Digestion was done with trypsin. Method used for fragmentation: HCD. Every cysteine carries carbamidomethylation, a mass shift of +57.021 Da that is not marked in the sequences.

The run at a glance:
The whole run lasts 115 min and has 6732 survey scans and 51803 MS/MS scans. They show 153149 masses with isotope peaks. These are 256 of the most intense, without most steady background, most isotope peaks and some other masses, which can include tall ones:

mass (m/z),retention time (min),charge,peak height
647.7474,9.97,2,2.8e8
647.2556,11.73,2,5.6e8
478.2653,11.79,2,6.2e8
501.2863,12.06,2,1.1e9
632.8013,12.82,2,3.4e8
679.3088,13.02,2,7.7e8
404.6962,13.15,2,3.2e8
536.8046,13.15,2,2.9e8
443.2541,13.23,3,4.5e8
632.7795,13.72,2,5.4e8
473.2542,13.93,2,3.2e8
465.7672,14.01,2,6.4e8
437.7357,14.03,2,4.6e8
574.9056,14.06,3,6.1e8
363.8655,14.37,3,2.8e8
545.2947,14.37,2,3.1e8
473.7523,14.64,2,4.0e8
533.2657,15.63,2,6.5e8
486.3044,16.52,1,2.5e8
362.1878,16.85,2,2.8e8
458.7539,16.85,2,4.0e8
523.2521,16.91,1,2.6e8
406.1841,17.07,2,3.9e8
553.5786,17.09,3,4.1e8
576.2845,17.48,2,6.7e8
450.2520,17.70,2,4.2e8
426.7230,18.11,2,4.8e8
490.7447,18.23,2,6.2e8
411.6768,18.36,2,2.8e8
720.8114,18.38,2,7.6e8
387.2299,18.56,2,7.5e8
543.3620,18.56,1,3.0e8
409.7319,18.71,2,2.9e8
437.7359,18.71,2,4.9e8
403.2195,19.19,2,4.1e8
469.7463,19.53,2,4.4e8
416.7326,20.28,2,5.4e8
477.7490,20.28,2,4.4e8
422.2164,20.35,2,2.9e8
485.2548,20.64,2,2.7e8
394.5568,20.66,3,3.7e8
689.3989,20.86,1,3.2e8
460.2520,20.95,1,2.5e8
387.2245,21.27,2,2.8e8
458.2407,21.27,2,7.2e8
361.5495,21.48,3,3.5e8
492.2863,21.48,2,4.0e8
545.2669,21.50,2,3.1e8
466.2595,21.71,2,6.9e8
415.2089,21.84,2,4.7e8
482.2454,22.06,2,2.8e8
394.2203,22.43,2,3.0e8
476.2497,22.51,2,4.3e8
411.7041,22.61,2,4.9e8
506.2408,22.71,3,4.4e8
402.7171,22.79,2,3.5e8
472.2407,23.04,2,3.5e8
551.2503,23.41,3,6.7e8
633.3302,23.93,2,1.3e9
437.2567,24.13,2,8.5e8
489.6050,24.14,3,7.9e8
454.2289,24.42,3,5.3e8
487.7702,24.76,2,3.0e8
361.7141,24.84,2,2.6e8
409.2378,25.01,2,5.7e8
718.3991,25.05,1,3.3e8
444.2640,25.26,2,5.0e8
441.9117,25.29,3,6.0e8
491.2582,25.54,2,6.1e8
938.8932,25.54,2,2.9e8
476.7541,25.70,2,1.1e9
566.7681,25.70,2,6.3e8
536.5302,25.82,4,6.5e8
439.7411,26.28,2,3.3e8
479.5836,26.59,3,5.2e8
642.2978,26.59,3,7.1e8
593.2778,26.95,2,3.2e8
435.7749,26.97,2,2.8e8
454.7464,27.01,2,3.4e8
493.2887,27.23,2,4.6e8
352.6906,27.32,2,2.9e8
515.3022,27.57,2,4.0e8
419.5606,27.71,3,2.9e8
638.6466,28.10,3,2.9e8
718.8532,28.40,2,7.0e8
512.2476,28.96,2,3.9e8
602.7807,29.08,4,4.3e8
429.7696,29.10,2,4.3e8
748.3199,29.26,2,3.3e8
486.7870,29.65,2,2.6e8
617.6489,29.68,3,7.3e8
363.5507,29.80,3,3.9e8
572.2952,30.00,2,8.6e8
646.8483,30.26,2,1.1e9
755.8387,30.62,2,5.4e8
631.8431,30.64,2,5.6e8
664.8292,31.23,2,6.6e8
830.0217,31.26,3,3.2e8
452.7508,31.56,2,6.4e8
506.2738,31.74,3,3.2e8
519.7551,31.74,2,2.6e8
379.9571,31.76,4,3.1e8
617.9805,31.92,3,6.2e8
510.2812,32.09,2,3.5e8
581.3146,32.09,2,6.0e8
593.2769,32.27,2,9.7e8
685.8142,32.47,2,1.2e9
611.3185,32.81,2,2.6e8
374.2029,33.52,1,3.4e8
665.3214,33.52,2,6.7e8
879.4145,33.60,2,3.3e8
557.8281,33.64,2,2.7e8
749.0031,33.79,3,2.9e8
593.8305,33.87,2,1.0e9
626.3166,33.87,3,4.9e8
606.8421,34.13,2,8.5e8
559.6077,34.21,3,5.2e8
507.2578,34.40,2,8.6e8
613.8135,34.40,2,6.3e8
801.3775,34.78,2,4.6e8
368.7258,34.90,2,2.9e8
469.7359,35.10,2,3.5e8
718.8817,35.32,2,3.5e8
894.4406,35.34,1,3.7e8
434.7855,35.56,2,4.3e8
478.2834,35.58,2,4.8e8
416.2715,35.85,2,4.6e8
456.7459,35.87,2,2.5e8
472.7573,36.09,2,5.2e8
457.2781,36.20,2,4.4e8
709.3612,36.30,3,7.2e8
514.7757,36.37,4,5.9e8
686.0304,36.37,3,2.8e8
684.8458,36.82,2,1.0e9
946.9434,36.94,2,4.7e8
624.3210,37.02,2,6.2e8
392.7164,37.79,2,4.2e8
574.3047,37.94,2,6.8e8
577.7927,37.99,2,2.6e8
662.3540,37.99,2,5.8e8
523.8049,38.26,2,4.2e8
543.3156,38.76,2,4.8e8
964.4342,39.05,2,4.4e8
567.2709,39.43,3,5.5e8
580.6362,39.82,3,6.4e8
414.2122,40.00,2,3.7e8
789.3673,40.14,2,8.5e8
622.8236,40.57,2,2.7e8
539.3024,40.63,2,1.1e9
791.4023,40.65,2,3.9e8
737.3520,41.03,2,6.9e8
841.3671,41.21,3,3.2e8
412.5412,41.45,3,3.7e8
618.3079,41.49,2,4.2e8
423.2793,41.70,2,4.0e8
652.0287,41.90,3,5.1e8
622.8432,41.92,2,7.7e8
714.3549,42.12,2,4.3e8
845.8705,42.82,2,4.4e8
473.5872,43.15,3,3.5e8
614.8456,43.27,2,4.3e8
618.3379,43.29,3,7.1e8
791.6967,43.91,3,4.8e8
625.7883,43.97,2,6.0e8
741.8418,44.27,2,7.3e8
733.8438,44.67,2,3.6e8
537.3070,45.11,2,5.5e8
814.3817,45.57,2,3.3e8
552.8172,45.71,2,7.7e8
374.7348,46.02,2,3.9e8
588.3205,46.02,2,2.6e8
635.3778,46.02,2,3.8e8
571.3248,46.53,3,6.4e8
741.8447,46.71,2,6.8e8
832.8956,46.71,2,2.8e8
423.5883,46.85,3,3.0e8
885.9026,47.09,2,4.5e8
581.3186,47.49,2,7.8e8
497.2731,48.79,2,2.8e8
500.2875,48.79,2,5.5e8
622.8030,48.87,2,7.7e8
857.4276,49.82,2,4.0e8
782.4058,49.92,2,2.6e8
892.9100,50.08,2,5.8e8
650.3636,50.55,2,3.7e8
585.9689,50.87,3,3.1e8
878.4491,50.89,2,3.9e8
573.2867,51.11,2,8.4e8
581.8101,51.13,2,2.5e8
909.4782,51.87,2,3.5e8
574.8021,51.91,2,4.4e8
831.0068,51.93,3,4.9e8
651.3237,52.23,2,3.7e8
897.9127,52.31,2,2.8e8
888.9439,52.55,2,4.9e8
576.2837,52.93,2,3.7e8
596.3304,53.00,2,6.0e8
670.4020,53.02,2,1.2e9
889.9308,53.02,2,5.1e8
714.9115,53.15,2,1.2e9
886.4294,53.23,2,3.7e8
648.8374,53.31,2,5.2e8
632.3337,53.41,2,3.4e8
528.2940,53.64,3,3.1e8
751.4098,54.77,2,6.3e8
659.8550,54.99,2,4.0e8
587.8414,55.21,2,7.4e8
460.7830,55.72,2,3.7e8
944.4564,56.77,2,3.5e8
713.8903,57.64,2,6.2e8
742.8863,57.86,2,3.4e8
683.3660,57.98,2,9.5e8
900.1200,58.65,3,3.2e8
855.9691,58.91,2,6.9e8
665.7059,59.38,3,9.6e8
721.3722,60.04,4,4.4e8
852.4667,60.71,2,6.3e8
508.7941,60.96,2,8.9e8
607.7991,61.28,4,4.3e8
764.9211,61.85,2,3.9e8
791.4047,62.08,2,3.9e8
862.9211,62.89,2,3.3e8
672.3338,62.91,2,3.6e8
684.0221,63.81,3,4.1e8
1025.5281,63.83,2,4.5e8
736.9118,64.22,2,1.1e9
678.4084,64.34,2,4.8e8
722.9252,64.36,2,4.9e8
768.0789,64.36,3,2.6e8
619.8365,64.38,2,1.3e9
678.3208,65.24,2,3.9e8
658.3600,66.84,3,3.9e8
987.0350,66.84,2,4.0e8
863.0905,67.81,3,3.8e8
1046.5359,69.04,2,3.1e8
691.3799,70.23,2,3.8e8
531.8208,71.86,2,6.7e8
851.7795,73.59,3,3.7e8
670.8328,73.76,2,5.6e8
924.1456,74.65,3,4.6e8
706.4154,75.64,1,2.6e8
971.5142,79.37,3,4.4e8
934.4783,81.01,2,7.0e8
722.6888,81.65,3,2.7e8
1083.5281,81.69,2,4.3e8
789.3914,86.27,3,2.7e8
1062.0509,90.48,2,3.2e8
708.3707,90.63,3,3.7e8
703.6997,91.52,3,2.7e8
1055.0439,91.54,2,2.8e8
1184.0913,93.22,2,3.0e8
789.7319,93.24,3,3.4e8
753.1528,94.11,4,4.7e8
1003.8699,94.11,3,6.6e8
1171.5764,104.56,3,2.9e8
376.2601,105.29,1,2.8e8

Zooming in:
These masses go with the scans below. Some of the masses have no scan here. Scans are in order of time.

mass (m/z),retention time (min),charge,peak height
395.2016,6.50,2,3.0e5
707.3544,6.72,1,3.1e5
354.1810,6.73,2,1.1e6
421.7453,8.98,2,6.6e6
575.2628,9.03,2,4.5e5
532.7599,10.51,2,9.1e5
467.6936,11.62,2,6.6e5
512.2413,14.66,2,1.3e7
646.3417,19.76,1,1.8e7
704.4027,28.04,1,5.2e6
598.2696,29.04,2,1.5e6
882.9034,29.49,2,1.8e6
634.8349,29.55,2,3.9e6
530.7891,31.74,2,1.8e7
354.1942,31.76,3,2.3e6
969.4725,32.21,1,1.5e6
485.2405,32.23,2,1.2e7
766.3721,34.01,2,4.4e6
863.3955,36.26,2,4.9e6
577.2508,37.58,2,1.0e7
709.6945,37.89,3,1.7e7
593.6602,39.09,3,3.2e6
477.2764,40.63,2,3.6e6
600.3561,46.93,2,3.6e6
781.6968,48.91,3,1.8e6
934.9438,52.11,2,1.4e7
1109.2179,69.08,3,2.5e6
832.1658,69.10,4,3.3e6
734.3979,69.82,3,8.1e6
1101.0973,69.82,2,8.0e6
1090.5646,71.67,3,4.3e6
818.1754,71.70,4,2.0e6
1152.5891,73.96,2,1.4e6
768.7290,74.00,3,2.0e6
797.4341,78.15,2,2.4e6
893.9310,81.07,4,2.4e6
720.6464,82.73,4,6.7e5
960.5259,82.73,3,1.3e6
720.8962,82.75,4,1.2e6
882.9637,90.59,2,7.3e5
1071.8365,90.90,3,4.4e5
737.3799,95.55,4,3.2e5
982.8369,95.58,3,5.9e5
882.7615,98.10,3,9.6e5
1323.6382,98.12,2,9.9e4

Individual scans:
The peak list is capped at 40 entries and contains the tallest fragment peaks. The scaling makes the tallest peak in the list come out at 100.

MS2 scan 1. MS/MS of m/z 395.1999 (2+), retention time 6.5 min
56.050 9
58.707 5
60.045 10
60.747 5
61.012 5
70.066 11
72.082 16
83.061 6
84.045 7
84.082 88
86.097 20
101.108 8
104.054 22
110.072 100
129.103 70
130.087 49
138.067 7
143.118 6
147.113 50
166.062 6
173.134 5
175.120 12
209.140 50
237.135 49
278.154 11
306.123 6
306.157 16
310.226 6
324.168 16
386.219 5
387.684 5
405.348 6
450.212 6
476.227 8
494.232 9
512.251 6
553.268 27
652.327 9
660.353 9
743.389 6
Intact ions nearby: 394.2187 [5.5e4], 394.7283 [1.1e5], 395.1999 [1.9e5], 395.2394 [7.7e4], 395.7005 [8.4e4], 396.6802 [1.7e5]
Proposed sequence: HVSTSMK (prob. 0.99)
Fragment annotation: 110.072 (immonium H); 84.082 (immonium K-NH3); 129.103 (y1-H2O); 147.113 (y1); 209.140 (a2); 237.135 (b2); 130.087 (y1-NH3); 553.268 (y5); 104.054 (immonium M); 306.157 (b3-H2O); 72.082 (immonium V); 324.168 (b3); 278.154 (y2); 60.045 (immonium S); 494.232 (b5-H2O); 652.327 (y6); 101.108 (immonium K); 512.251 (b5)

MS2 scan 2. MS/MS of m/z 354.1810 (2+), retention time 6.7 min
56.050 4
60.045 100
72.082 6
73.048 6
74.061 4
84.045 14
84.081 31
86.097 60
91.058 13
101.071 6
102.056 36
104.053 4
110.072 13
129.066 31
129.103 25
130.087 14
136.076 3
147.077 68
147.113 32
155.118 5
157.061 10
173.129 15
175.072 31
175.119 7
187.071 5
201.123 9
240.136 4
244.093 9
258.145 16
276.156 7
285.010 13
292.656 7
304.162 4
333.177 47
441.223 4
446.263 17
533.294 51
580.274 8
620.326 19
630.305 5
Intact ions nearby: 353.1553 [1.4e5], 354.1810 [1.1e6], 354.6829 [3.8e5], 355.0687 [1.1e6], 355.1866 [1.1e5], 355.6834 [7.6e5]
Proposed sequence: SSSLGEK (prob. 0.90)
Fragment annotation: 60.045 (a1); 147.077 (a2); 86.097 (immonium L/I); 533.294 (y5); 333.177 (y3); 102.056 (immonium E); 147.113 (y1); 84.081 (immonium K-NH3); 175.072 (b2); 129.103 (y1-H2O); 620.326 (y6); 446.263 (y4); 258.145 (y2-H2O); 173.129 (internal SL-CO); 130.087 (y1-NH3); 84.045 (immonium E-H2O); 157.061 (b2-H2O); 201.123 (internal SL); 244.093 (b3-H2O); 276.156 (y2); 187.071 (internal GE)

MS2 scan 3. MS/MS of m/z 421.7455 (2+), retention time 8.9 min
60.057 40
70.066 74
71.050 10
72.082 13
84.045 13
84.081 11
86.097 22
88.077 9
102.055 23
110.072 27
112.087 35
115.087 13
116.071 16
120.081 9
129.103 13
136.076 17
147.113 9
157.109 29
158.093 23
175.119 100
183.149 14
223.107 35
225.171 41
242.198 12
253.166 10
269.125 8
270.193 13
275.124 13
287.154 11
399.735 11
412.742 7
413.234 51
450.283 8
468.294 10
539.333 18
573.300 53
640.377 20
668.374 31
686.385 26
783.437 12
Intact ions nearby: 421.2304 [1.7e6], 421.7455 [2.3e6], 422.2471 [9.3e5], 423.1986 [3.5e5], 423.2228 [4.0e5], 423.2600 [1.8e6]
Proposed sequence: RLPTAER (prob. 0.99)
Fragment annotation: 175.119 (y1); 70.066 (immonium P); 573.300 (y5); 413.234 (precursor-NH3++); 112.087 (immonium R-NH3); 668.374 (b6); 157.109 (y1-H2O); 686.385 (y6); 158.093 (y1-NH3); 102.055 (immonium E); 86.097 (immonium L/I); 640.377 (a6); 539.333 (b5); 84.045 (immonium E-H2O); 270.193 (b2); 242.198 (a2); 287.154 (y5++); 468.294 (b4); 253.166 (b2-NH3); 450.283 (b4-H2O); 412.742 (precursor-H2O++)

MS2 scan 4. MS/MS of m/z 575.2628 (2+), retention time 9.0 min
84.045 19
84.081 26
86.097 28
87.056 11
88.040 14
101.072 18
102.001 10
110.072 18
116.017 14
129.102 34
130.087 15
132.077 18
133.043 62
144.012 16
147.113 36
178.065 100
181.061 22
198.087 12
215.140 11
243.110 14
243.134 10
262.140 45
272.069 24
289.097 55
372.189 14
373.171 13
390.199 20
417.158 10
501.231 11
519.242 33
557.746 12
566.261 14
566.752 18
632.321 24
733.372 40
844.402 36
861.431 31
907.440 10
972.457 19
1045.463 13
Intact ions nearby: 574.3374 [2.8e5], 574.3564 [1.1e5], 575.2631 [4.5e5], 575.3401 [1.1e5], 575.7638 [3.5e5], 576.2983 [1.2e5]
Proposed sequence: CQQTLEQDK (prob. 0.99)
Fragment annotation: 133.043 (a1); 289.097 (b2); 262.140 (y2); 733.372 (y6); 844.402 (y7-NH3); 147.113 (y1); 129.102 (y1-H2O); 519.242 (y4); 861.431 (y7); 86.097 (immonium L/I); 84.081 (immonium K-NH3); 272.069 (b2-NH3); 632.321 (y5); 390.199 (y3); 84.045 (immonium E-H2O); 972.457 (y8-NH3); 101.072 (immonium Q); 566.752 (precursor-NH3++); 130.087 (y1-NH3); 372.189 (y3-H2O); 88.040 (immonium D); 566.261 (precursor-H2O++); 373.171 (y3-NH3); 501.231 (y4-H2O); 215.140 (internal TL); 417.158 (b3); 243.134 (internal LE)

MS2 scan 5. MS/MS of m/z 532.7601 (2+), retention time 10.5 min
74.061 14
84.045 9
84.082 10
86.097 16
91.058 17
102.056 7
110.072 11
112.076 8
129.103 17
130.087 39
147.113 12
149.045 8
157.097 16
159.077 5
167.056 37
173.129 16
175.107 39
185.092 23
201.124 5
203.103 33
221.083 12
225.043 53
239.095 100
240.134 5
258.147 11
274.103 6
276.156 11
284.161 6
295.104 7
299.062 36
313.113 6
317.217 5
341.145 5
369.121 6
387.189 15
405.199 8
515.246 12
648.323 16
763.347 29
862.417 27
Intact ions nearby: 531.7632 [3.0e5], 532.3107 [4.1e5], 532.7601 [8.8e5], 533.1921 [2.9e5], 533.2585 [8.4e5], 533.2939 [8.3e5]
Proposed sequence: TTVDGSVEEK (prob. 0.99)
Fragment annotation: 130.087 (y1-NH3); 175.107 (a2); 203.103 (b2); 763.347 (y7); 862.417 (y8); 185.092 (b2-H2O); 129.103 (y1-H2O); 648.323 (y6); 387.189 (y3-H2O); 74.061 (a1); 147.113 (y1); 276.156 (y2); 258.147 (y2-H2O); 84.082 (immonium K-NH3); 84.045 (immonium E-H2O); 405.199 (y3); 102.056 (immonium E); 284.161 (b3-H2O)

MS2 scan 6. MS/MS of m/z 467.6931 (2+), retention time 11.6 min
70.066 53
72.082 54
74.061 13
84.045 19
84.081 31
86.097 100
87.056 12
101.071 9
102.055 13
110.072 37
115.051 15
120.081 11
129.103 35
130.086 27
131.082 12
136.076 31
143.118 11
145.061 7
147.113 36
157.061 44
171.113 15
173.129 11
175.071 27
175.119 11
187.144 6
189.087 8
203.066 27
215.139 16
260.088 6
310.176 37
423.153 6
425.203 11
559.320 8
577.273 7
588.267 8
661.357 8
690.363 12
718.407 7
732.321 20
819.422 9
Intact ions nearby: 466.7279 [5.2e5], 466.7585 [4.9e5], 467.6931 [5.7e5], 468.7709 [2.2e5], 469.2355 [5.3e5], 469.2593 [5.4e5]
Proposed sequence: SDGSYDYK (prob. 0.99)
Fragment annotation: 310.176 (y2); 147.113 (y1); 129.103 (y1-H2O); 84.081 (immonium K-NH3); 136.076 (immonium Y); 175.071 (a2); 203.066 (b2); 130.086 (y1-NH3); 732.321 (y6); 425.203 (y3); 588.267 (y4); 260.088 (b3); 423.153 (internal DGSY)

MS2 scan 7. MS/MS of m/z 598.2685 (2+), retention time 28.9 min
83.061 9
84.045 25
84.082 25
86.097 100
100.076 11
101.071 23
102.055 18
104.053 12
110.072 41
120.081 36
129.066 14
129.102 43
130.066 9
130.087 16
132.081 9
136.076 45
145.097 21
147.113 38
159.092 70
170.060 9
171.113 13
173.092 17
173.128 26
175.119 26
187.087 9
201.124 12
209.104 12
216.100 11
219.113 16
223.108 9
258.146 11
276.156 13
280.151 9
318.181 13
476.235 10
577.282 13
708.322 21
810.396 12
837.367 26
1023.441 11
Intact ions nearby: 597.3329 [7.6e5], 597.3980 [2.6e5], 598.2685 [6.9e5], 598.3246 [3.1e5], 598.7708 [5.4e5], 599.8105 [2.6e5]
Proposed sequence: ATWEMTAEEK (prob. 0.99)
Fragment annotation: 159.092 (immonium W); 129.102 (y1-H2O); 147.113 (y1); 837.367 (y7); 84.045 (immonium E-H2O); 84.082 (immonium K-NH3); 708.322 (y6); 145.097 (a2); 102.055 (immonium E); 173.092 (b2); 130.087 (y1-NH3); 577.282 (y5); 276.156 (y2); 104.053 (immonium M); 1023.441 (y8); 258.146 (y2-H2O); 476.235 (y4)

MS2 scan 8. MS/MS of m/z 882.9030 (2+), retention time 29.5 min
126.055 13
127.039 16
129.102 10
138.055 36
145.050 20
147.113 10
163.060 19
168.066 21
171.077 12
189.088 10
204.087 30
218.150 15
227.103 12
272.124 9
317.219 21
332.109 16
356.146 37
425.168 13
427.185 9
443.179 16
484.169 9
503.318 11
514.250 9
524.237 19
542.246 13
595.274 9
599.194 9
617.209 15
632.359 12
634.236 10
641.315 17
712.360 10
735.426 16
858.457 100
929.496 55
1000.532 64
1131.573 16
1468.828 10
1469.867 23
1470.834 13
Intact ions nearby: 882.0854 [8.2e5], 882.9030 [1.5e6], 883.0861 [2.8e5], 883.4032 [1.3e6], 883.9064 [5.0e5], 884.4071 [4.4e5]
Proposed sequence: STTDDNMAAPEESVVAK (prob. 0.99)
Fragment annotation: 858.457 (y8); 1000.532 (y10); 929.496 (y9); 356.146 (internal PEE); 317.219 (y3); 641.315 (internal PEESVV); 443.179 (internal PEES); 332.109 (internal TDD); 1131.573 (y11); 617.209 (b6-NH3); 218.150 (y2); 542.246 (internal PEESV); 227.103 (internal PE); 171.077 (b2-H2O); 632.359 (y6); 503.318 (y5); 189.088 (b2); 129.102 (y1-H2O); 634.236 (b6); 147.113 (y1); 272.124 (b3-H2O); 427.185 (internal APEE)

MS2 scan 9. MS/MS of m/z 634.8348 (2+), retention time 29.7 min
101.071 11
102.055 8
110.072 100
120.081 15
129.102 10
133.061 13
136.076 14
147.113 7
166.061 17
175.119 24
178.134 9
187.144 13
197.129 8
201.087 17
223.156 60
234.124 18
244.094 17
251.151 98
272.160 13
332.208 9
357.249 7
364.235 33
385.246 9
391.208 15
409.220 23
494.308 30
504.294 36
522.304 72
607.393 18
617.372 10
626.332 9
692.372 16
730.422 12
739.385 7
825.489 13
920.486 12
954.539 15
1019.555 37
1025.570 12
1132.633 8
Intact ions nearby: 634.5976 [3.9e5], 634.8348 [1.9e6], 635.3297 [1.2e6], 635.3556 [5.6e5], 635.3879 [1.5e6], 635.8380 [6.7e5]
Proposed sequence: DQAESSLHLIR (prob. 0.65)
Fragment annotation: 110.072 (immonium H); 364.235 (internal LHL); 175.119 (y1); 244.094 (b2); 954.539 (y8); 825.489 (y7); 1025.570 (y9); 101.071 (immonium Q); 102.055 (immonium E)

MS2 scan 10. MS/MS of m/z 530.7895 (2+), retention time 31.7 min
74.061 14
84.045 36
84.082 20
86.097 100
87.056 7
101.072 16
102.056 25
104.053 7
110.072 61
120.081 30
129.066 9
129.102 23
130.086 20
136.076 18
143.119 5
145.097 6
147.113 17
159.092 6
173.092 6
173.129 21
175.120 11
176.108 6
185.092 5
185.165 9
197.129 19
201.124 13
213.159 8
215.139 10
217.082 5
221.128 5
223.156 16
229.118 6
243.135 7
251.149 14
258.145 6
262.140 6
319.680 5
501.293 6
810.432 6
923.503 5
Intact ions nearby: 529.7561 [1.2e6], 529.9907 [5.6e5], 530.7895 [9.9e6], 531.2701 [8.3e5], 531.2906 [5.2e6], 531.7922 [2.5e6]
Proposed sequence: HLIHHFEK (prob. 0.99)
Fragment annotation: 86.097 (immonium L/I); 110.072 (immonium H); 84.045 (immonium E-H2O); 120.081 (immonium F); 102.056 (immonium E); 129.102 (y1-H2O); 84.082 (immonium K-NH3); 130.086 (y1-NH3); 147.113 (y1); 223.156 (a2); 251.149 (b2); 258.145 (y2-H2O); 810.432 (y6); 501.293 (b4); 923.503 (y7); 319.680 (b5++)

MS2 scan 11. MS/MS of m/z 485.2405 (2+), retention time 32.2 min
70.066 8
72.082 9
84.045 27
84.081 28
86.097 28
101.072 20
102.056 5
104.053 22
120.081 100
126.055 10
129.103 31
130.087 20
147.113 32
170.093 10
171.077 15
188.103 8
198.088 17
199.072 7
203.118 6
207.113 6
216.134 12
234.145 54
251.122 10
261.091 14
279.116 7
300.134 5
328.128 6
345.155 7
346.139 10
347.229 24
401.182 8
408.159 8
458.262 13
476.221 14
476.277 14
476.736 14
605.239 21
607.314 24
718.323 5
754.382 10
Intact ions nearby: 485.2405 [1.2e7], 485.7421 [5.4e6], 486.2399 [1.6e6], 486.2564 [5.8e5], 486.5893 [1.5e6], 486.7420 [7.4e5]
Proposed sequence: QSFMELSK (prob. 0.99)
Fragment annotation: 120.081 (immonium F); 234.145 (y2); 147.113 (y1); 129.103 (y1-H2O); 84.081 (immonium K-NH3); 86.097 (immonium L/I); 84.045 (immonium E-H2O); 607.314 (y5); 347.229 (y3); 104.053 (immonium M); 605.239 (b5-H2O); 130.087 (y1-NH3); 101.072 (a1); 198.088 (b2-H2O); 261.091 (internal ME); 476.277 (y4); 458.262 (y4-H2O); 216.134 (y2-H2O); 346.139 (b3-NH3); 754.382 (y6); 251.122 (internal FM-CO); 408.159 (internal FME); 188.103 (a2); 199.072 (b2-NH3); 279.116 (internal FM); 345.155 (b3-H2O); 718.323 (b6-H2O); 102.056 (immonium E)

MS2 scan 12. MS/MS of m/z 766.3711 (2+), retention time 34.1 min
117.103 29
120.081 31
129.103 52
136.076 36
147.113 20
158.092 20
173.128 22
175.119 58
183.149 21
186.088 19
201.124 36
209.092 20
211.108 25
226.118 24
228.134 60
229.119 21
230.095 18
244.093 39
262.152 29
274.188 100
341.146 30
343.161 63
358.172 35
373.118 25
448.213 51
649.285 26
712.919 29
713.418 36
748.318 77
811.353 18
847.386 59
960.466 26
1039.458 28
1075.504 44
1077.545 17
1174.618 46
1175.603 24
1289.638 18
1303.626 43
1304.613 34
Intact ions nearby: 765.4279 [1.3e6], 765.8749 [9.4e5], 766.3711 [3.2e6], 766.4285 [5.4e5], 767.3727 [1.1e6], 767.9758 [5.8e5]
Proposed sequence: VQDIDLVANDGESR via the M+1 peak (prob. 0.90)
Fragment annotation: 748.318 (y7); 343.161 (b3); 228.134 (b2); 847.386 (y8); 175.119 (y1); 448.213 (y4); 1075.504 (y10); 1303.626 (y12); 262.152 (y2); 960.466 (y9); 211.108 (b2-NH3); 158.092 (y1-NH3)

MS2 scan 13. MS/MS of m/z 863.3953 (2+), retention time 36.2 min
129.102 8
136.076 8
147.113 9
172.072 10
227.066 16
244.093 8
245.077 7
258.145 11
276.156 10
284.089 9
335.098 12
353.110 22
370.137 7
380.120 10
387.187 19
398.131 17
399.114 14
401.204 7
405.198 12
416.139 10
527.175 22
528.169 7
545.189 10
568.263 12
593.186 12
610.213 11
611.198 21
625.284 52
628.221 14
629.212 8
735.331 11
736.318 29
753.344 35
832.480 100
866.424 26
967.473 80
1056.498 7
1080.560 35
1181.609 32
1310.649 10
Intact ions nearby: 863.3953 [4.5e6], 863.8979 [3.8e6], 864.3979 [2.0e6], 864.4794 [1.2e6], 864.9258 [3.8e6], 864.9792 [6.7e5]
Proposed sequence: EDGNETITIQGYEEK (prob. 0.99)
Fragment annotation: 967.473 (y8); 625.284 (y5); 1080.560 (y9); 753.344 (y6); 1181.609 (y10); 736.318 (y6-NH3); 866.424 (y7); 527.175 (b5-H2O); 387.187 (y3-H2O); 398.131 (b4-H2O); 227.066 (b2-H2O); 399.114 (b4-NH3); 628.221 (b6-H2O); 405.198 (y3); 568.263 (y4); 735.331 (y6-H2O); 258.145 (y2-H2O); 172.072 (internal GN); 1310.649 (y11); 545.189 (b5); 276.156 (y2); 416.139 (b4); 284.089 (b3-H2O); 147.113 (y1); 244.093 (internal NE); 629.212 (b6-NH3); 136.076 (immonium Y); 129.102 (y1-H2O); 245.077 (b2)

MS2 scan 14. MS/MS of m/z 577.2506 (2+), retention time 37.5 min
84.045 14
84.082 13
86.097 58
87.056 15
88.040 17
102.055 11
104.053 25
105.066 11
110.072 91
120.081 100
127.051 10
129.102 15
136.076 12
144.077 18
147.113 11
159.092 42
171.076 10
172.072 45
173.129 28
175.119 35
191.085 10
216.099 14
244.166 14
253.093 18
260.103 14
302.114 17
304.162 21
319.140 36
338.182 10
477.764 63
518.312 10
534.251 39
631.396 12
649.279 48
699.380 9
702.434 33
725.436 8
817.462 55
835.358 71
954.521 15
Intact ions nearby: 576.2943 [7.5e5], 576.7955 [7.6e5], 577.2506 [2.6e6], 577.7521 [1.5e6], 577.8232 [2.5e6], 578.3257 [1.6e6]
Proposed sequence: NGFWDTEER (prob. 0.99)
Fragment annotation: 120.081 (immonium F); 835.358 (y6); 649.279 (y5); 172.072 (b2); 159.092 (immonium W); 534.251 (y4); 319.140 (b3); 175.119 (y1); 304.162 (y2); 144.077 (a2); 302.114 (b3-NH3); 88.040 (immonium D); 87.056 (a1); 84.045 (immonium E-H2O); 102.055 (immonium E)

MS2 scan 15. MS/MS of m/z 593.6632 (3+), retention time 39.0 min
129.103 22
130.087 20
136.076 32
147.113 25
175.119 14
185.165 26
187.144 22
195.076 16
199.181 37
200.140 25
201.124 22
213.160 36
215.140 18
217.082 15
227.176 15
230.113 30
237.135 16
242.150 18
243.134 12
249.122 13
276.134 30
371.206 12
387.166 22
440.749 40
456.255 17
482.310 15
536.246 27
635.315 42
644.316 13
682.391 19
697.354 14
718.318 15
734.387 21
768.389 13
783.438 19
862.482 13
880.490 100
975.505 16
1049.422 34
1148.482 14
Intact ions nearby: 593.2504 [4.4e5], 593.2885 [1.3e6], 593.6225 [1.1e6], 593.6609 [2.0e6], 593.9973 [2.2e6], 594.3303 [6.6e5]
Proposed sequence: TQTLEAAALPTAEHVVK (prob. 0.90)
Fragment annotation: 880.490 (y8); 635.315 (internal PTAEHV); 440.749 (y8++); 230.113 (b2); 536.246 (internal PTAEH); 147.113 (y1); 129.103 (y1-H2O); 130.087 (y1-NH3); 783.438 (y7); 682.391 (y6); 482.310 (y4); 697.354 (b7-H2O); 862.482 (y8-H2O); 768.389 (b8-H2O)

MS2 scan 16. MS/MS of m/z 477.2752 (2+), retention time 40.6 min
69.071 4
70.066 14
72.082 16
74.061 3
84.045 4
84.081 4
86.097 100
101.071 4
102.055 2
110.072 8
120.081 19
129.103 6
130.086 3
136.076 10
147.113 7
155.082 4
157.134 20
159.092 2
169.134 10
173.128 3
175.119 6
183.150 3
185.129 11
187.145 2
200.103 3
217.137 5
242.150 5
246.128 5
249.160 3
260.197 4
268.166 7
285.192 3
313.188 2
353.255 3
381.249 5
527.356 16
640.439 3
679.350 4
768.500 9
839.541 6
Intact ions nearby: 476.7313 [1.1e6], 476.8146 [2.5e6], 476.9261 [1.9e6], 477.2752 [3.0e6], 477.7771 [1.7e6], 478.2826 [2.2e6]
Proposed sequence: none found
Seems to contain ions of: IAGALPGIIK (2+, m/z 476.81): 147.113 (y1); 185.129 (b2); 242.150 (b3); 260.197 (y2); 313.188 (b4); 527.356 (y5); 640.439 (y6); 768.500 (y8); 839.541 (y9)

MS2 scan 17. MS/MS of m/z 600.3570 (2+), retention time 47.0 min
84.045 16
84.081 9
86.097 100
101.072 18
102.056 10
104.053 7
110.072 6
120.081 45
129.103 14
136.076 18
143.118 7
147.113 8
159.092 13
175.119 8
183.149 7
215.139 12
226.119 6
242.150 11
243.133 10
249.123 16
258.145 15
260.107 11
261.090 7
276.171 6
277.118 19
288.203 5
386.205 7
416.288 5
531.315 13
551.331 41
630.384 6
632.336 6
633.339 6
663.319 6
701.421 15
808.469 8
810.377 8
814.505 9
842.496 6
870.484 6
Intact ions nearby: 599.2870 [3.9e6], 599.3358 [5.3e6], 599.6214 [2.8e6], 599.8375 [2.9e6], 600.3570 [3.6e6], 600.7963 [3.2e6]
Proposed sequence: SGLQIAVN(deam)GLVK (prob. 0.99)
Fragment annotation: 86.097 (immonium L/I); 101.072 (immonium Q); 84.045 (immonium Q-NH3); 701.421 (y7); 258.145 (b3); 129.103 (y1-H2O); 531.315 (y5); 84.081 (immonium K-NH3); 814.505 (y8); 147.113 (y1); 386.205 (b4); 630.384 (y6); 416.288 (y4)

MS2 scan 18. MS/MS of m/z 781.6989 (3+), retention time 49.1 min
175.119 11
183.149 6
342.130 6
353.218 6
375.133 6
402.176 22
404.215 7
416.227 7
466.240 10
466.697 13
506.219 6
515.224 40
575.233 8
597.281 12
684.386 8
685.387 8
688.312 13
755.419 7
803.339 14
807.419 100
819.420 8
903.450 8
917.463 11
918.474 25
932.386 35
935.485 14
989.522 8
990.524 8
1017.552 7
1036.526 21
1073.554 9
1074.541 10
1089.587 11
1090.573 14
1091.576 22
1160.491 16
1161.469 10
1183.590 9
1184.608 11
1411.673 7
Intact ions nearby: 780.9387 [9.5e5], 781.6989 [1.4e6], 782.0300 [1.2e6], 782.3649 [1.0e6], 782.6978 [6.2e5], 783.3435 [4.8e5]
Proposed sequence: HGHNELDEPMFTQPLMYQR (prob. 0.90)
Fragment annotation: 807.419 (y6); 515.224 (b9++); 932.386 (b8); 402.176 (b7++); 1036.526 (y8); 1160.491 (b10); 803.339 (b7); 935.485 (y7); 466.697 (b8++); 688.312 (b6); 597.281 (y4); 175.119 (y1); 466.240 (y3); 1183.590 (y9); 575.233 (b5); 404.215 (y6++); 1411.673 (y11); 342.130 (internal DEP); 506.219 (b9-H2O++)

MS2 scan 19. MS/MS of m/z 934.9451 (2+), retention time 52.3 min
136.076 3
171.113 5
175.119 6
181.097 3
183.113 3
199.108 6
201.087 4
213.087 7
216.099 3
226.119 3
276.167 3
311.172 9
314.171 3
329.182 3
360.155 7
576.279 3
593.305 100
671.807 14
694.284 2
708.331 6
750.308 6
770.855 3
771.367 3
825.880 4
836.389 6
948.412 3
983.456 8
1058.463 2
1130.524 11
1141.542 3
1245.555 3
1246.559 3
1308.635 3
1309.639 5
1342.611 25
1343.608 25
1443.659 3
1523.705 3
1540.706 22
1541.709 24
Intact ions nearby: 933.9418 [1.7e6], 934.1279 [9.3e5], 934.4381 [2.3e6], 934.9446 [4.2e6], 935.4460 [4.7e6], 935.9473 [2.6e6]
Proposed sequence: LSQPTPDFFQDPGYTR (prob. 0.99)
Fragment annotation: 593.305 (y5); 1343.608 (y11 13C); 1342.611 (y11); 1541.709 (y13 13C); 1540.706 (y13); 671.807 (y11++); 1130.524 (y9); 311.172 (b3-H2O); 983.456 (y8); 213.087 (internal PD); 360.155 (internal PDF); 708.331 (y6); 199.108 (internal PT); 750.308 (internal PDFFQD); 836.389 (y7); 175.119 (y1); 171.113 (internal PT-CO); 825.880 (y14-H2O++); 1443.659 (y12); 1246.559 (y10 13C); 216.099 (internal SQ); 770.855 (y13++); 576.279 (y5-NH3); 136.076 (immonium Y); 276.167 (y2); 329.182 (b3); 183.113 (b2-H2O); 1245.555 (y10); 226.119 (internal QP); 181.097 (internal PT-H2O)

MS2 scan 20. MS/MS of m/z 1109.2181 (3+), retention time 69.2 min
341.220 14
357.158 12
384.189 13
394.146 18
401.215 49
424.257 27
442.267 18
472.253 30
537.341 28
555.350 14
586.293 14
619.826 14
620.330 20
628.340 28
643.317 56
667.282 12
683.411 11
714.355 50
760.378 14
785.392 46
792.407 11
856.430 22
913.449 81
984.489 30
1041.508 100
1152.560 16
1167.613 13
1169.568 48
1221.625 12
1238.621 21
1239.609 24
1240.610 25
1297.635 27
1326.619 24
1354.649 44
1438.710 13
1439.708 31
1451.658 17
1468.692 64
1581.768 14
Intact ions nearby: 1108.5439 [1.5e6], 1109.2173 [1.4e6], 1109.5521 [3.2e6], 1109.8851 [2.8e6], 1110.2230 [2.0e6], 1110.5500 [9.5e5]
Proposed sequence: LVQTIQNNQQAFMDLLNGGAQGAGAAAGNAPER (prob. 0.99)
Fragment annotation: 1041.508 (y12); 913.449 (y10); 1468.692 (y17); 643.317 (y6); 714.355 (y7); 401.215 (y3); 1169.568 (y13); 785.392 (y8); 1354.649 (y16); 984.489 (y11); 472.253 (y4); 537.341 (b5-H2O); 1297.635 (y15); 424.257 (b4-H2O); 1240.610 (y14); 856.430 (y9); 442.267 (b4); 394.146 (internal FMD); 1451.658 (y17-NH3); 1581.768 (y18); 586.293 (y5); 555.350 (b5); 341.220 (b3); 384.189 (y3-NH3); 1167.613 (b10); 1221.625 (b11-NH3); 683.411 (b6)

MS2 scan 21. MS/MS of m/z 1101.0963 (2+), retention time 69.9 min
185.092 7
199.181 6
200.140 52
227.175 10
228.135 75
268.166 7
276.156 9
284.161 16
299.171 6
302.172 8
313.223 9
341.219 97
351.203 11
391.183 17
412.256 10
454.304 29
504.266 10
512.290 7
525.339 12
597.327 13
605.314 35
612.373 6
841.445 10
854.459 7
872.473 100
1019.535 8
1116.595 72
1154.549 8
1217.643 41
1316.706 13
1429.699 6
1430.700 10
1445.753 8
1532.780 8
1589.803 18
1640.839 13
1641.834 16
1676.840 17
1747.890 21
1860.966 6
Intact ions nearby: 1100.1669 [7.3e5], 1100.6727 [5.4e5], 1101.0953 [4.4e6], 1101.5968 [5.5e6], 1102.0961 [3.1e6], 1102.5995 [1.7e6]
Proposed sequence: NILIASGSEVTPFPGITIDEK (prob. 0.99)
Fragment annotation: 872.473 (y8); 341.219 (b3); 228.135 (b2); 1116.595 (y10); 200.140 (a2); 1217.643 (y11); 605.314 (y5); 454.304 (b4); 1747.890 (y17); 1589.803 (y15); 1676.840 (y16); 391.183 (y3); 597.327 (internal PGITID); 1316.706 (y12); 525.339 (b5); 504.266 (y4); 227.175 (internal IL); 313.223 (a3); 276.156 (y2); 1532.780 (y14); 1445.753 (y13); 1019.535 (y9); 854.459 (y8-H2O); 268.166 (internal PGI); 512.290 (internal PFPGI); 199.181 (internal IL-CO); 612.373 (b6); 1860.966 (y18)

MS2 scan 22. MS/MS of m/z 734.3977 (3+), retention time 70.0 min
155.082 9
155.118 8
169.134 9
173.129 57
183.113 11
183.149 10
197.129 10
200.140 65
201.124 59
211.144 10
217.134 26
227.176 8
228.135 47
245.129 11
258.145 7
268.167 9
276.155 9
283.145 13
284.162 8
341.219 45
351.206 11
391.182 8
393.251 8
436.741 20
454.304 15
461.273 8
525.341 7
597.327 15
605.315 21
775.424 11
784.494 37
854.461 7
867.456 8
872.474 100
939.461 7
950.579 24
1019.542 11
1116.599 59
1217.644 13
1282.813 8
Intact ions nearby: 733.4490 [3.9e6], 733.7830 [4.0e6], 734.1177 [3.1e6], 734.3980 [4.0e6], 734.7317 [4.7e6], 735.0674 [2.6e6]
The same neutral mass as scan 21, in a different charge state and at about the same time. Shared peaks include that scan's b5, y2, y3, y5, y8, y9, y10 and y11.
Proposed sequence: NILIASGSEVTPFPGITIDEK (prob. 0.99)
Fragment annotation: 872.474 (y8); 200.140 (a2); 201.124 (internal VT); 1116.599 (y10); 173.129 (internal VT-CO); 228.135 (b2); 341.219 (b3); 217.134 (internal PF-CO); 605.315 (y5); 436.741 (y8++); 454.304 (b4); 597.327 (internal PGITID); 1217.644 (y11); 1019.542 (y9); 775.424 (y7); 245.129 (internal PF); 183.113 (internal VT-H2O); 276.155 (y2); 155.082 (internal PG); 268.167 (internal PGI); 227.176 (internal IL); 391.182 (y3); 867.456 (b9-H2O); 525.341 (b5); 854.461 (y8-H2O); 258.145 (y2-H2O)

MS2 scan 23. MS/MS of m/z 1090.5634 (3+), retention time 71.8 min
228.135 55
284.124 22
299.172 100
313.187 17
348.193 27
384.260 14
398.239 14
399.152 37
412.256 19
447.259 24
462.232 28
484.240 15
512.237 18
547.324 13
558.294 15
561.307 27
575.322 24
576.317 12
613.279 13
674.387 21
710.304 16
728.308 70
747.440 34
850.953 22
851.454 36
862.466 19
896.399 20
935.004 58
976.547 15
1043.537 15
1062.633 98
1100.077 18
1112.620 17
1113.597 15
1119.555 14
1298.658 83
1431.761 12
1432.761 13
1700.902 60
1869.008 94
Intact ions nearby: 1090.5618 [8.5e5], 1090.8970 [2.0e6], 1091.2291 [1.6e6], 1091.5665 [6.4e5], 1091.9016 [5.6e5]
Proposed sequence: VQAIYVPADDLTDPAPATTFAHLDATTVLSR (prob. 0.90)
Fragment annotation: 299.172 (b3); 1869.008 (y18); 1298.658 (y25++); 1700.902 (y16); 935.004 (y18++); 228.135 (b2); 399.152 (internal PADD); 851.454 (y16++ 13C); 747.440 (y7); 348.193 (internal AIY); 575.322 (b5); 447.259 (internal AIYV); 850.953 (y16++); 284.124 (internal PAD); 674.387 (b6); 412.256 (b4); 862.466 (y8); 512.237 (internal PADDL); 1112.620 (y10); 313.187 (internal QAI); 558.294 (b5-NH3); 384.260 (a4); 547.324 (a5); 1432.761 (y13 13C); 1431.761 (y13)

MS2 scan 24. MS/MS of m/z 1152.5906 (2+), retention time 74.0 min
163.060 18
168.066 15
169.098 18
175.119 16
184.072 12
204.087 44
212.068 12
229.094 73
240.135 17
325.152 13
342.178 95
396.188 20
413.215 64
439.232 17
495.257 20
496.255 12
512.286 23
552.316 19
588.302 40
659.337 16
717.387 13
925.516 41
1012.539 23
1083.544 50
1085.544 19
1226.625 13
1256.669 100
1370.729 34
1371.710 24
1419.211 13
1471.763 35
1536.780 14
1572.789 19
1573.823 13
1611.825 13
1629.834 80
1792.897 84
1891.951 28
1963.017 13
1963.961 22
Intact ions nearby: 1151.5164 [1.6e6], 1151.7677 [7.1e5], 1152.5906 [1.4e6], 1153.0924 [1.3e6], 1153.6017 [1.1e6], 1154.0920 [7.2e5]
Proposed sequence: NNLAVYGTTNPFSPLYLYTR (prob. 0.99)
Fragment annotation: 1256.669 (y10); 342.178 (b3); 1792.897 (y15); 1629.834 (y14); 229.094 (b2); 413.215 (b4); 925.516 (y7); 1471.763 (y12); 1370.729 (y11); 1891.951 (y16); 512.286 (b5); 1012.539 (y8); 396.188 (b4-NH3); 495.257 (b5-NH3); 552.316 (y4); 439.232 (y3); 175.119 (y1); 1963.017 (y17); 1611.825 (y14-H2O); 325.152 (b3-NH3); 212.068 (b2-NH3)

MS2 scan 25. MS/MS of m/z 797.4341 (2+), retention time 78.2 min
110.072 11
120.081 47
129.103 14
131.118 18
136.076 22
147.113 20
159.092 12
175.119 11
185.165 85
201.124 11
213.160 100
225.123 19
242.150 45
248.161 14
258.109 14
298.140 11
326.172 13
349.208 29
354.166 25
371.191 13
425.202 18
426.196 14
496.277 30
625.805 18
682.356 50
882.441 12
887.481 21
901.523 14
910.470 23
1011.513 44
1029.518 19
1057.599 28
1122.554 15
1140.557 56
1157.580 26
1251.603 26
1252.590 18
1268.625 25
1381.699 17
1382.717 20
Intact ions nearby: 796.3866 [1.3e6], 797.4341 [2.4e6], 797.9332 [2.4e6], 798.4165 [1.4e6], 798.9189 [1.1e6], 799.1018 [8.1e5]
Proposed sequence: VLLQETLDWFTTK (prob. 0.99)
Fragment annotation: 213.160 (b2); 185.165 (a2); 1140.557 (y9); 682.356 (y5); 120.081 (immonium F); 242.150 (internal LQ); 1011.513 (y8); 496.277 (y4); 349.208 (y3); 1268.625 (y10); 910.470 (y7); 147.113 (y1); 625.805 (y10-H2O++); 1381.699 (y11); 1122.554 (y9-H2O); 258.109 (internal QE); 129.103 (y1-H2O); 248.161 (y2); 371.191 (internal LQE); 159.092 (immonium W)

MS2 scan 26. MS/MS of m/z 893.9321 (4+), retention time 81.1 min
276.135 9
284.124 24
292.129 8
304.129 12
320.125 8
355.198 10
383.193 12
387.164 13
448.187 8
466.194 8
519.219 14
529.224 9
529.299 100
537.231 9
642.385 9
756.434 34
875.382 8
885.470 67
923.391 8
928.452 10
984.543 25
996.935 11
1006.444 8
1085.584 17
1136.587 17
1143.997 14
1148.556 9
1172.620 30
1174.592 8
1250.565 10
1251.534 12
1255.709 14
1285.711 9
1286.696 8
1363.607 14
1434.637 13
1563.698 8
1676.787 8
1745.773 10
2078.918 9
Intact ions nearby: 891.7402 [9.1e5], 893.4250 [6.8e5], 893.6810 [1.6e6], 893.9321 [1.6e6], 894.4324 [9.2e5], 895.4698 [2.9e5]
Proposed sequence: SSFGSAWEALGDDATREETFQLSTVENIPDAVK via the M+2 peak (prob. 0.85)
Fragment annotation: 529.299 (y5); 885.470 (y8); 756.434 (y7); 1172.620 (y11); 984.543 (y9); 284.124 (internal PDA); 1085.584 (y10); 519.219 (b6-H2O); 387.164 (internal AWE); 304.129 (b3-H2O); 383.193 (internal PDAV); 996.935 (b19-H2O++); 642.385 (y6); 537.231 (b6); 276.135 (internal FQ); 1285.711 (y12); 466.194 (b5); 448.187 (b5-H2O); 292.129 (internal SFG); 923.391 (b9)

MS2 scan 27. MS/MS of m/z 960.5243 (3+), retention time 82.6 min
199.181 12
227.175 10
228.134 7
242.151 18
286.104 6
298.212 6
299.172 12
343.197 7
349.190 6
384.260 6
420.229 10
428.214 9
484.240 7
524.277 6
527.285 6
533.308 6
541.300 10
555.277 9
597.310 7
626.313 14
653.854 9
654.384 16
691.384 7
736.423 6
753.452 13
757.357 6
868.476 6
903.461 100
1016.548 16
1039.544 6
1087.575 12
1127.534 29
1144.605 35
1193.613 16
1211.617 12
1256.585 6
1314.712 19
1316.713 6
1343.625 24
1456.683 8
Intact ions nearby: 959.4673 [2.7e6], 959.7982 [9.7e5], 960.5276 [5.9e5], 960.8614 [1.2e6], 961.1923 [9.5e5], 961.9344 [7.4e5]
Proposed sequence: IIAENLVDNGATLQLGIGAIPDSALAAMK (prob. 0.99)
Fragment annotation: 903.461 (y9); 1144.605 (y12); 1314.712 (y14); 242.151 (internal LQ); 1193.613 (b12-H2O); 1016.548 (y10); 654.384 (b6); 753.452 (b7); 1087.575 (y11); 299.172 (internal QLG); 199.181 (a2); 1211.617 (b12); 227.175 (b2); 420.229 (y4); 541.300 (b5); 555.277 (internal PDSALA); 428.214 (internal IAEN); 343.197 (internal TLQ); 691.384 (y7); 228.134 (internal NL); 484.240 (internal PDSAL); 533.308 (y5); 736.423 (b7-NH3); 524.277 (b5-NH3); 298.212 (b3); 1039.544 (b10); 349.190 (y3); 868.476 (b8)

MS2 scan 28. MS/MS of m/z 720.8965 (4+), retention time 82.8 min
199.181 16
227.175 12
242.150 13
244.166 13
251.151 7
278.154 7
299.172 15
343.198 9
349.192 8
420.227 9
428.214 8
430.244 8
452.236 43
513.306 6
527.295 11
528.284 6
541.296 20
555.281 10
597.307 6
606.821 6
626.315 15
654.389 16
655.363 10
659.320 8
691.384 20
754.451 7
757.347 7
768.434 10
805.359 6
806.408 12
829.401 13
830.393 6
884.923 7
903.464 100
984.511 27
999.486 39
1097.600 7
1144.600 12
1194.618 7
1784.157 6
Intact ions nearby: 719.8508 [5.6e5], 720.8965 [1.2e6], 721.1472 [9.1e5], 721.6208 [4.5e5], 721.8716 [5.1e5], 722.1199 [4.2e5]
Proposed sequence: IIAENLVDNGATLQLGIGAIPDSALAAMK via the M+1 peak (prob. 0.65); else IIAENLVDN(deam)GATLQLGIGAIPDSALAAMK (prob. 0.20)
The 1 Da shift has two readings: isotope or deamidation.
Fragment annotation for the first candidate: 903.464 (y9); 452.236 (y9++); 541.296 (b5); 691.384 (y7); 199.181 (a2); 654.389 (b6); 299.172 (internal QLG); 242.150 (internal LQ); 227.175 (b2); 1144.600 (y12); 806.408 (y8); 555.281 (internal PDSALA); 343.198 (internal TLQ); 420.227 (y4); 349.192 (y3); 428.214 (internal IAEN); 1194.618 (b12-NH3); 278.154 (y2); 513.306 (a5)

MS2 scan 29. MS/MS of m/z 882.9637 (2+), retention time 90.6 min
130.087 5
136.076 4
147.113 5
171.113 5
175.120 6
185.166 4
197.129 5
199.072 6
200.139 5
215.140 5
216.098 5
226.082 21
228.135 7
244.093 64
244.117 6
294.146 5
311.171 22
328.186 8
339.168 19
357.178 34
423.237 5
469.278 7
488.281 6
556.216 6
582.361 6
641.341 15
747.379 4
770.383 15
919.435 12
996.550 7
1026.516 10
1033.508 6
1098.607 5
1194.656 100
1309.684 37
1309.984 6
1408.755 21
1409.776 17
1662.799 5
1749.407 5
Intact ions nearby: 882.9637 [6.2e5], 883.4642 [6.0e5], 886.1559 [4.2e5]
Proposed sequence: ENIVDPTLIEAFFTR (prob. 0.99)
Fragment annotation: 1194.656 (y10); 244.093 (b2); 1309.684 (y11); 357.178 (b3); 1408.755 (y12); 226.082 (b2-H2O); 339.168 (b3-H2O); 770.383 (y6); 641.341 (y5); 328.186 (internal IVD); 228.135 (internal NI); 996.550 (y8); 175.120 (y1); 215.140 (internal TL); 216.098 (a2); 423.237 (y3); 200.139 (internal NI-CO); 197.129 (internal TL-H2O)

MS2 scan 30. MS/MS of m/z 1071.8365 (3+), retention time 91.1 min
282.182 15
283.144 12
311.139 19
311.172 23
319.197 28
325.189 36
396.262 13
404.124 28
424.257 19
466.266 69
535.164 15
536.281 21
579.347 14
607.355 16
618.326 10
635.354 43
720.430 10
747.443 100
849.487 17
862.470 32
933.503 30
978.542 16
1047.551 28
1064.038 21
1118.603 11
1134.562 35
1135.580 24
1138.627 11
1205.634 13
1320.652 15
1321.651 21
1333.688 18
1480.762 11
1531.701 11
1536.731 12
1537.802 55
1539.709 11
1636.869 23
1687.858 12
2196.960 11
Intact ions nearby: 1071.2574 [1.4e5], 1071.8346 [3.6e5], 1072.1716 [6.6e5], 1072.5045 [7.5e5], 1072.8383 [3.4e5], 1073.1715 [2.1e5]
Proposed sequence: PNLPNVLTFMCQDFSEDASNADPAIFTAK (prob. 0.99)
Fragment annotation: 747.443 (y7); 466.266 (y4); 635.354 (b6); 325.189 (b3); 1134.562 (y11); 862.470 (y8); 933.503 (y9); 1047.551 (y10); 319.197 (y3); 404.124 (internal CQD); 311.172 (internal PNV); 536.281 (b5); 1321.651 (y13 13C); 424.257 (internal LPNV); 849.487 (b8); 607.355 (a6); 978.542 (b9-H2O); 535.164 (internal MCQD); 282.182 (internal PAI); 1320.652 (y13); 579.347 (y5); 1205.634 (y12); 1536.731 (y15); 618.326 (b6-NH3)

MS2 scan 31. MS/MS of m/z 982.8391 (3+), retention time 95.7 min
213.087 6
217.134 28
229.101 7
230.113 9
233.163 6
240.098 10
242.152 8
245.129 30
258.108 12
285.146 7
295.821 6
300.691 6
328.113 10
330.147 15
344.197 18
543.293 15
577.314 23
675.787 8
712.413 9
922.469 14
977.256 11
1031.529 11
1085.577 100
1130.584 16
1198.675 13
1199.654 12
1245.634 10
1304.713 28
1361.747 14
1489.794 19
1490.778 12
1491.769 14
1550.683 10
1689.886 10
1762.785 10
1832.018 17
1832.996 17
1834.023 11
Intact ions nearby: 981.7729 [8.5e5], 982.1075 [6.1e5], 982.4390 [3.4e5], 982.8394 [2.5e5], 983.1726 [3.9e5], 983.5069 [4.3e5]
Proposed sequence: EQPMTMAINVAASLQYIPFEHILSSR (prob. 0.90)
Fragment annotation: 1085.577 (y9); 245.129 (y2-NH3); 1489.794 (y12); 330.147 (internal PMT); 543.293 (y9++); 1361.747 (y11); 1198.675 (y10); 258.108 (b2); 240.098 (b2-H2O); 1689.886 (y14); 712.413 (y6); 230.113 (a2); 242.152 (internal LQ); 229.101 (internal PM)

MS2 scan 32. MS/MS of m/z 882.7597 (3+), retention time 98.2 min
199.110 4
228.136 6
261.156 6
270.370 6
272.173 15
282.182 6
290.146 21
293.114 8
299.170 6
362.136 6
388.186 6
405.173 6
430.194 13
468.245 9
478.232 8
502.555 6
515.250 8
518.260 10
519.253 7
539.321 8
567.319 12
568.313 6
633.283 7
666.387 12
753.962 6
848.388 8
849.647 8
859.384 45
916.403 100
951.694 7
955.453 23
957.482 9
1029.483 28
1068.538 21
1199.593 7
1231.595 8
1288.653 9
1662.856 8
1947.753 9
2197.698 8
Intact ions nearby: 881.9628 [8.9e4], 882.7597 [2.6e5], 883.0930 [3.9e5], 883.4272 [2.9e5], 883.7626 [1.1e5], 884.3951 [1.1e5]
Proposed sequence: PALADVVCEIYESGLLGPEDLDDR (prob. 0.99)
Fragment annotation: 916.403 (y8); 859.384 (y7); 1029.483 (y9); 955.453 (b9); 290.146 (y2); 1068.538 (b10); 430.194 (y7++); 666.387 (b7); 567.319 (b6); 518.260 (y4); 468.245 (b5); 539.321 (a6); 293.114 (internal YE); 1231.595 (b11); 515.250 (y9++); 1199.593 (y11); 633.283 (y5); 282.182 (b3); 405.173 (y3)

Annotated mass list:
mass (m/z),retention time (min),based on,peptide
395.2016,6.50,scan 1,HVSTSMK
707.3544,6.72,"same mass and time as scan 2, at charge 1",SSSLGEK
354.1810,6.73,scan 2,SSSLGEK
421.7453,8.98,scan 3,RLPTAER
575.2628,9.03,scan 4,CQQTLEQDK
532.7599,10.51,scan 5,TTVDGSVEEK
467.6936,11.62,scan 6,SDGSYDYK
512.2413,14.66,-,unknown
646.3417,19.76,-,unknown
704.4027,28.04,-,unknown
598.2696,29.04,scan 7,ATWEMTAEEK
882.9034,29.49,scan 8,STTDDNMAAPEESVVAK
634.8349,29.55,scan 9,DQAESSLHLIR (uncertain)
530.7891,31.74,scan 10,HLIHHFEK
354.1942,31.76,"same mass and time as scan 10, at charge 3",HLIHHFEK
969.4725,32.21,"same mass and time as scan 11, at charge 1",QSFMELSK
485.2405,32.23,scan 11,QSFMELSK
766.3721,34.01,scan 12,VQDIDLVANDGESR via the M+1 peak
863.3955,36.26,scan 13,EDGNETITIQGYEEK
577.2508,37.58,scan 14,NGFWDTEER
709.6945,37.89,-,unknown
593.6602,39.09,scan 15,TQTLEAAALPTAEHVVK
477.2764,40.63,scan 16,unknown
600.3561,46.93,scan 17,SGLQIAVN(deam)GLVK
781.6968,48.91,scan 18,HGHNELDEPMFTQPLMYQR
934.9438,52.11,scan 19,LSQPTPDFFQDPGYTR
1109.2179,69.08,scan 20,LVQTIQNNQQAFMDLLNGGAQGAGAAAGNAPER
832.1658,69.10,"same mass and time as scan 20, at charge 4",LVQTIQNNQQAFMDLLNGGAQGAGAAAGNAPER
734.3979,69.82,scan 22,NILIASGSEVTPFPGITIDEK
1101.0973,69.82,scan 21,NILIASGSEVTPFPGITIDEK
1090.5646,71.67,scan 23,VQAIYVPADDLTDPAPATTFAHLDATTVLSR
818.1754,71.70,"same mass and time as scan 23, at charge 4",VQAIYVPADDLTDPAPATTFAHLDATTVLSR
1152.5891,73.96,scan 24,NNLAVYGTTNPFSPLYLYTR
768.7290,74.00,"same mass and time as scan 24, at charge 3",NNLAVYGTTNPFSPLYLYTR
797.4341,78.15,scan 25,VLLQETLDWFTTK
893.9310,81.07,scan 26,SSFGSAWEALGDDATREETFQLSTVENIPDAVK via the M+2 peak
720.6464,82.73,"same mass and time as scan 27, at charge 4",IIAENLVDNGATLQLGIGAIPDSALAAMK
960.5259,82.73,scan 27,IIAENLVDNGATLQLGIGAIPDSALAAMK
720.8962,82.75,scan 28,IIAENLVDNGATLQLGIGAIPDSALAAMK via the M+1 peak (uncertain)
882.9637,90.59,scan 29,ENIVDPTLIEAFFTR
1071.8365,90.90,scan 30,PNLPNVLTFMCQDFSEDASNADPAIFTAK
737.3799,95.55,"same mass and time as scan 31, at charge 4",EQPMTMAINVAASLQYIPFEHILSSR
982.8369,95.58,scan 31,EQPMTMAINVAASLQYIPFEHILSSR
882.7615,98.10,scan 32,PALADVVCEIYESGLLGPEDLDDR
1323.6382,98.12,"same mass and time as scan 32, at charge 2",PALADVVCEIYESGLLGPEDLDDR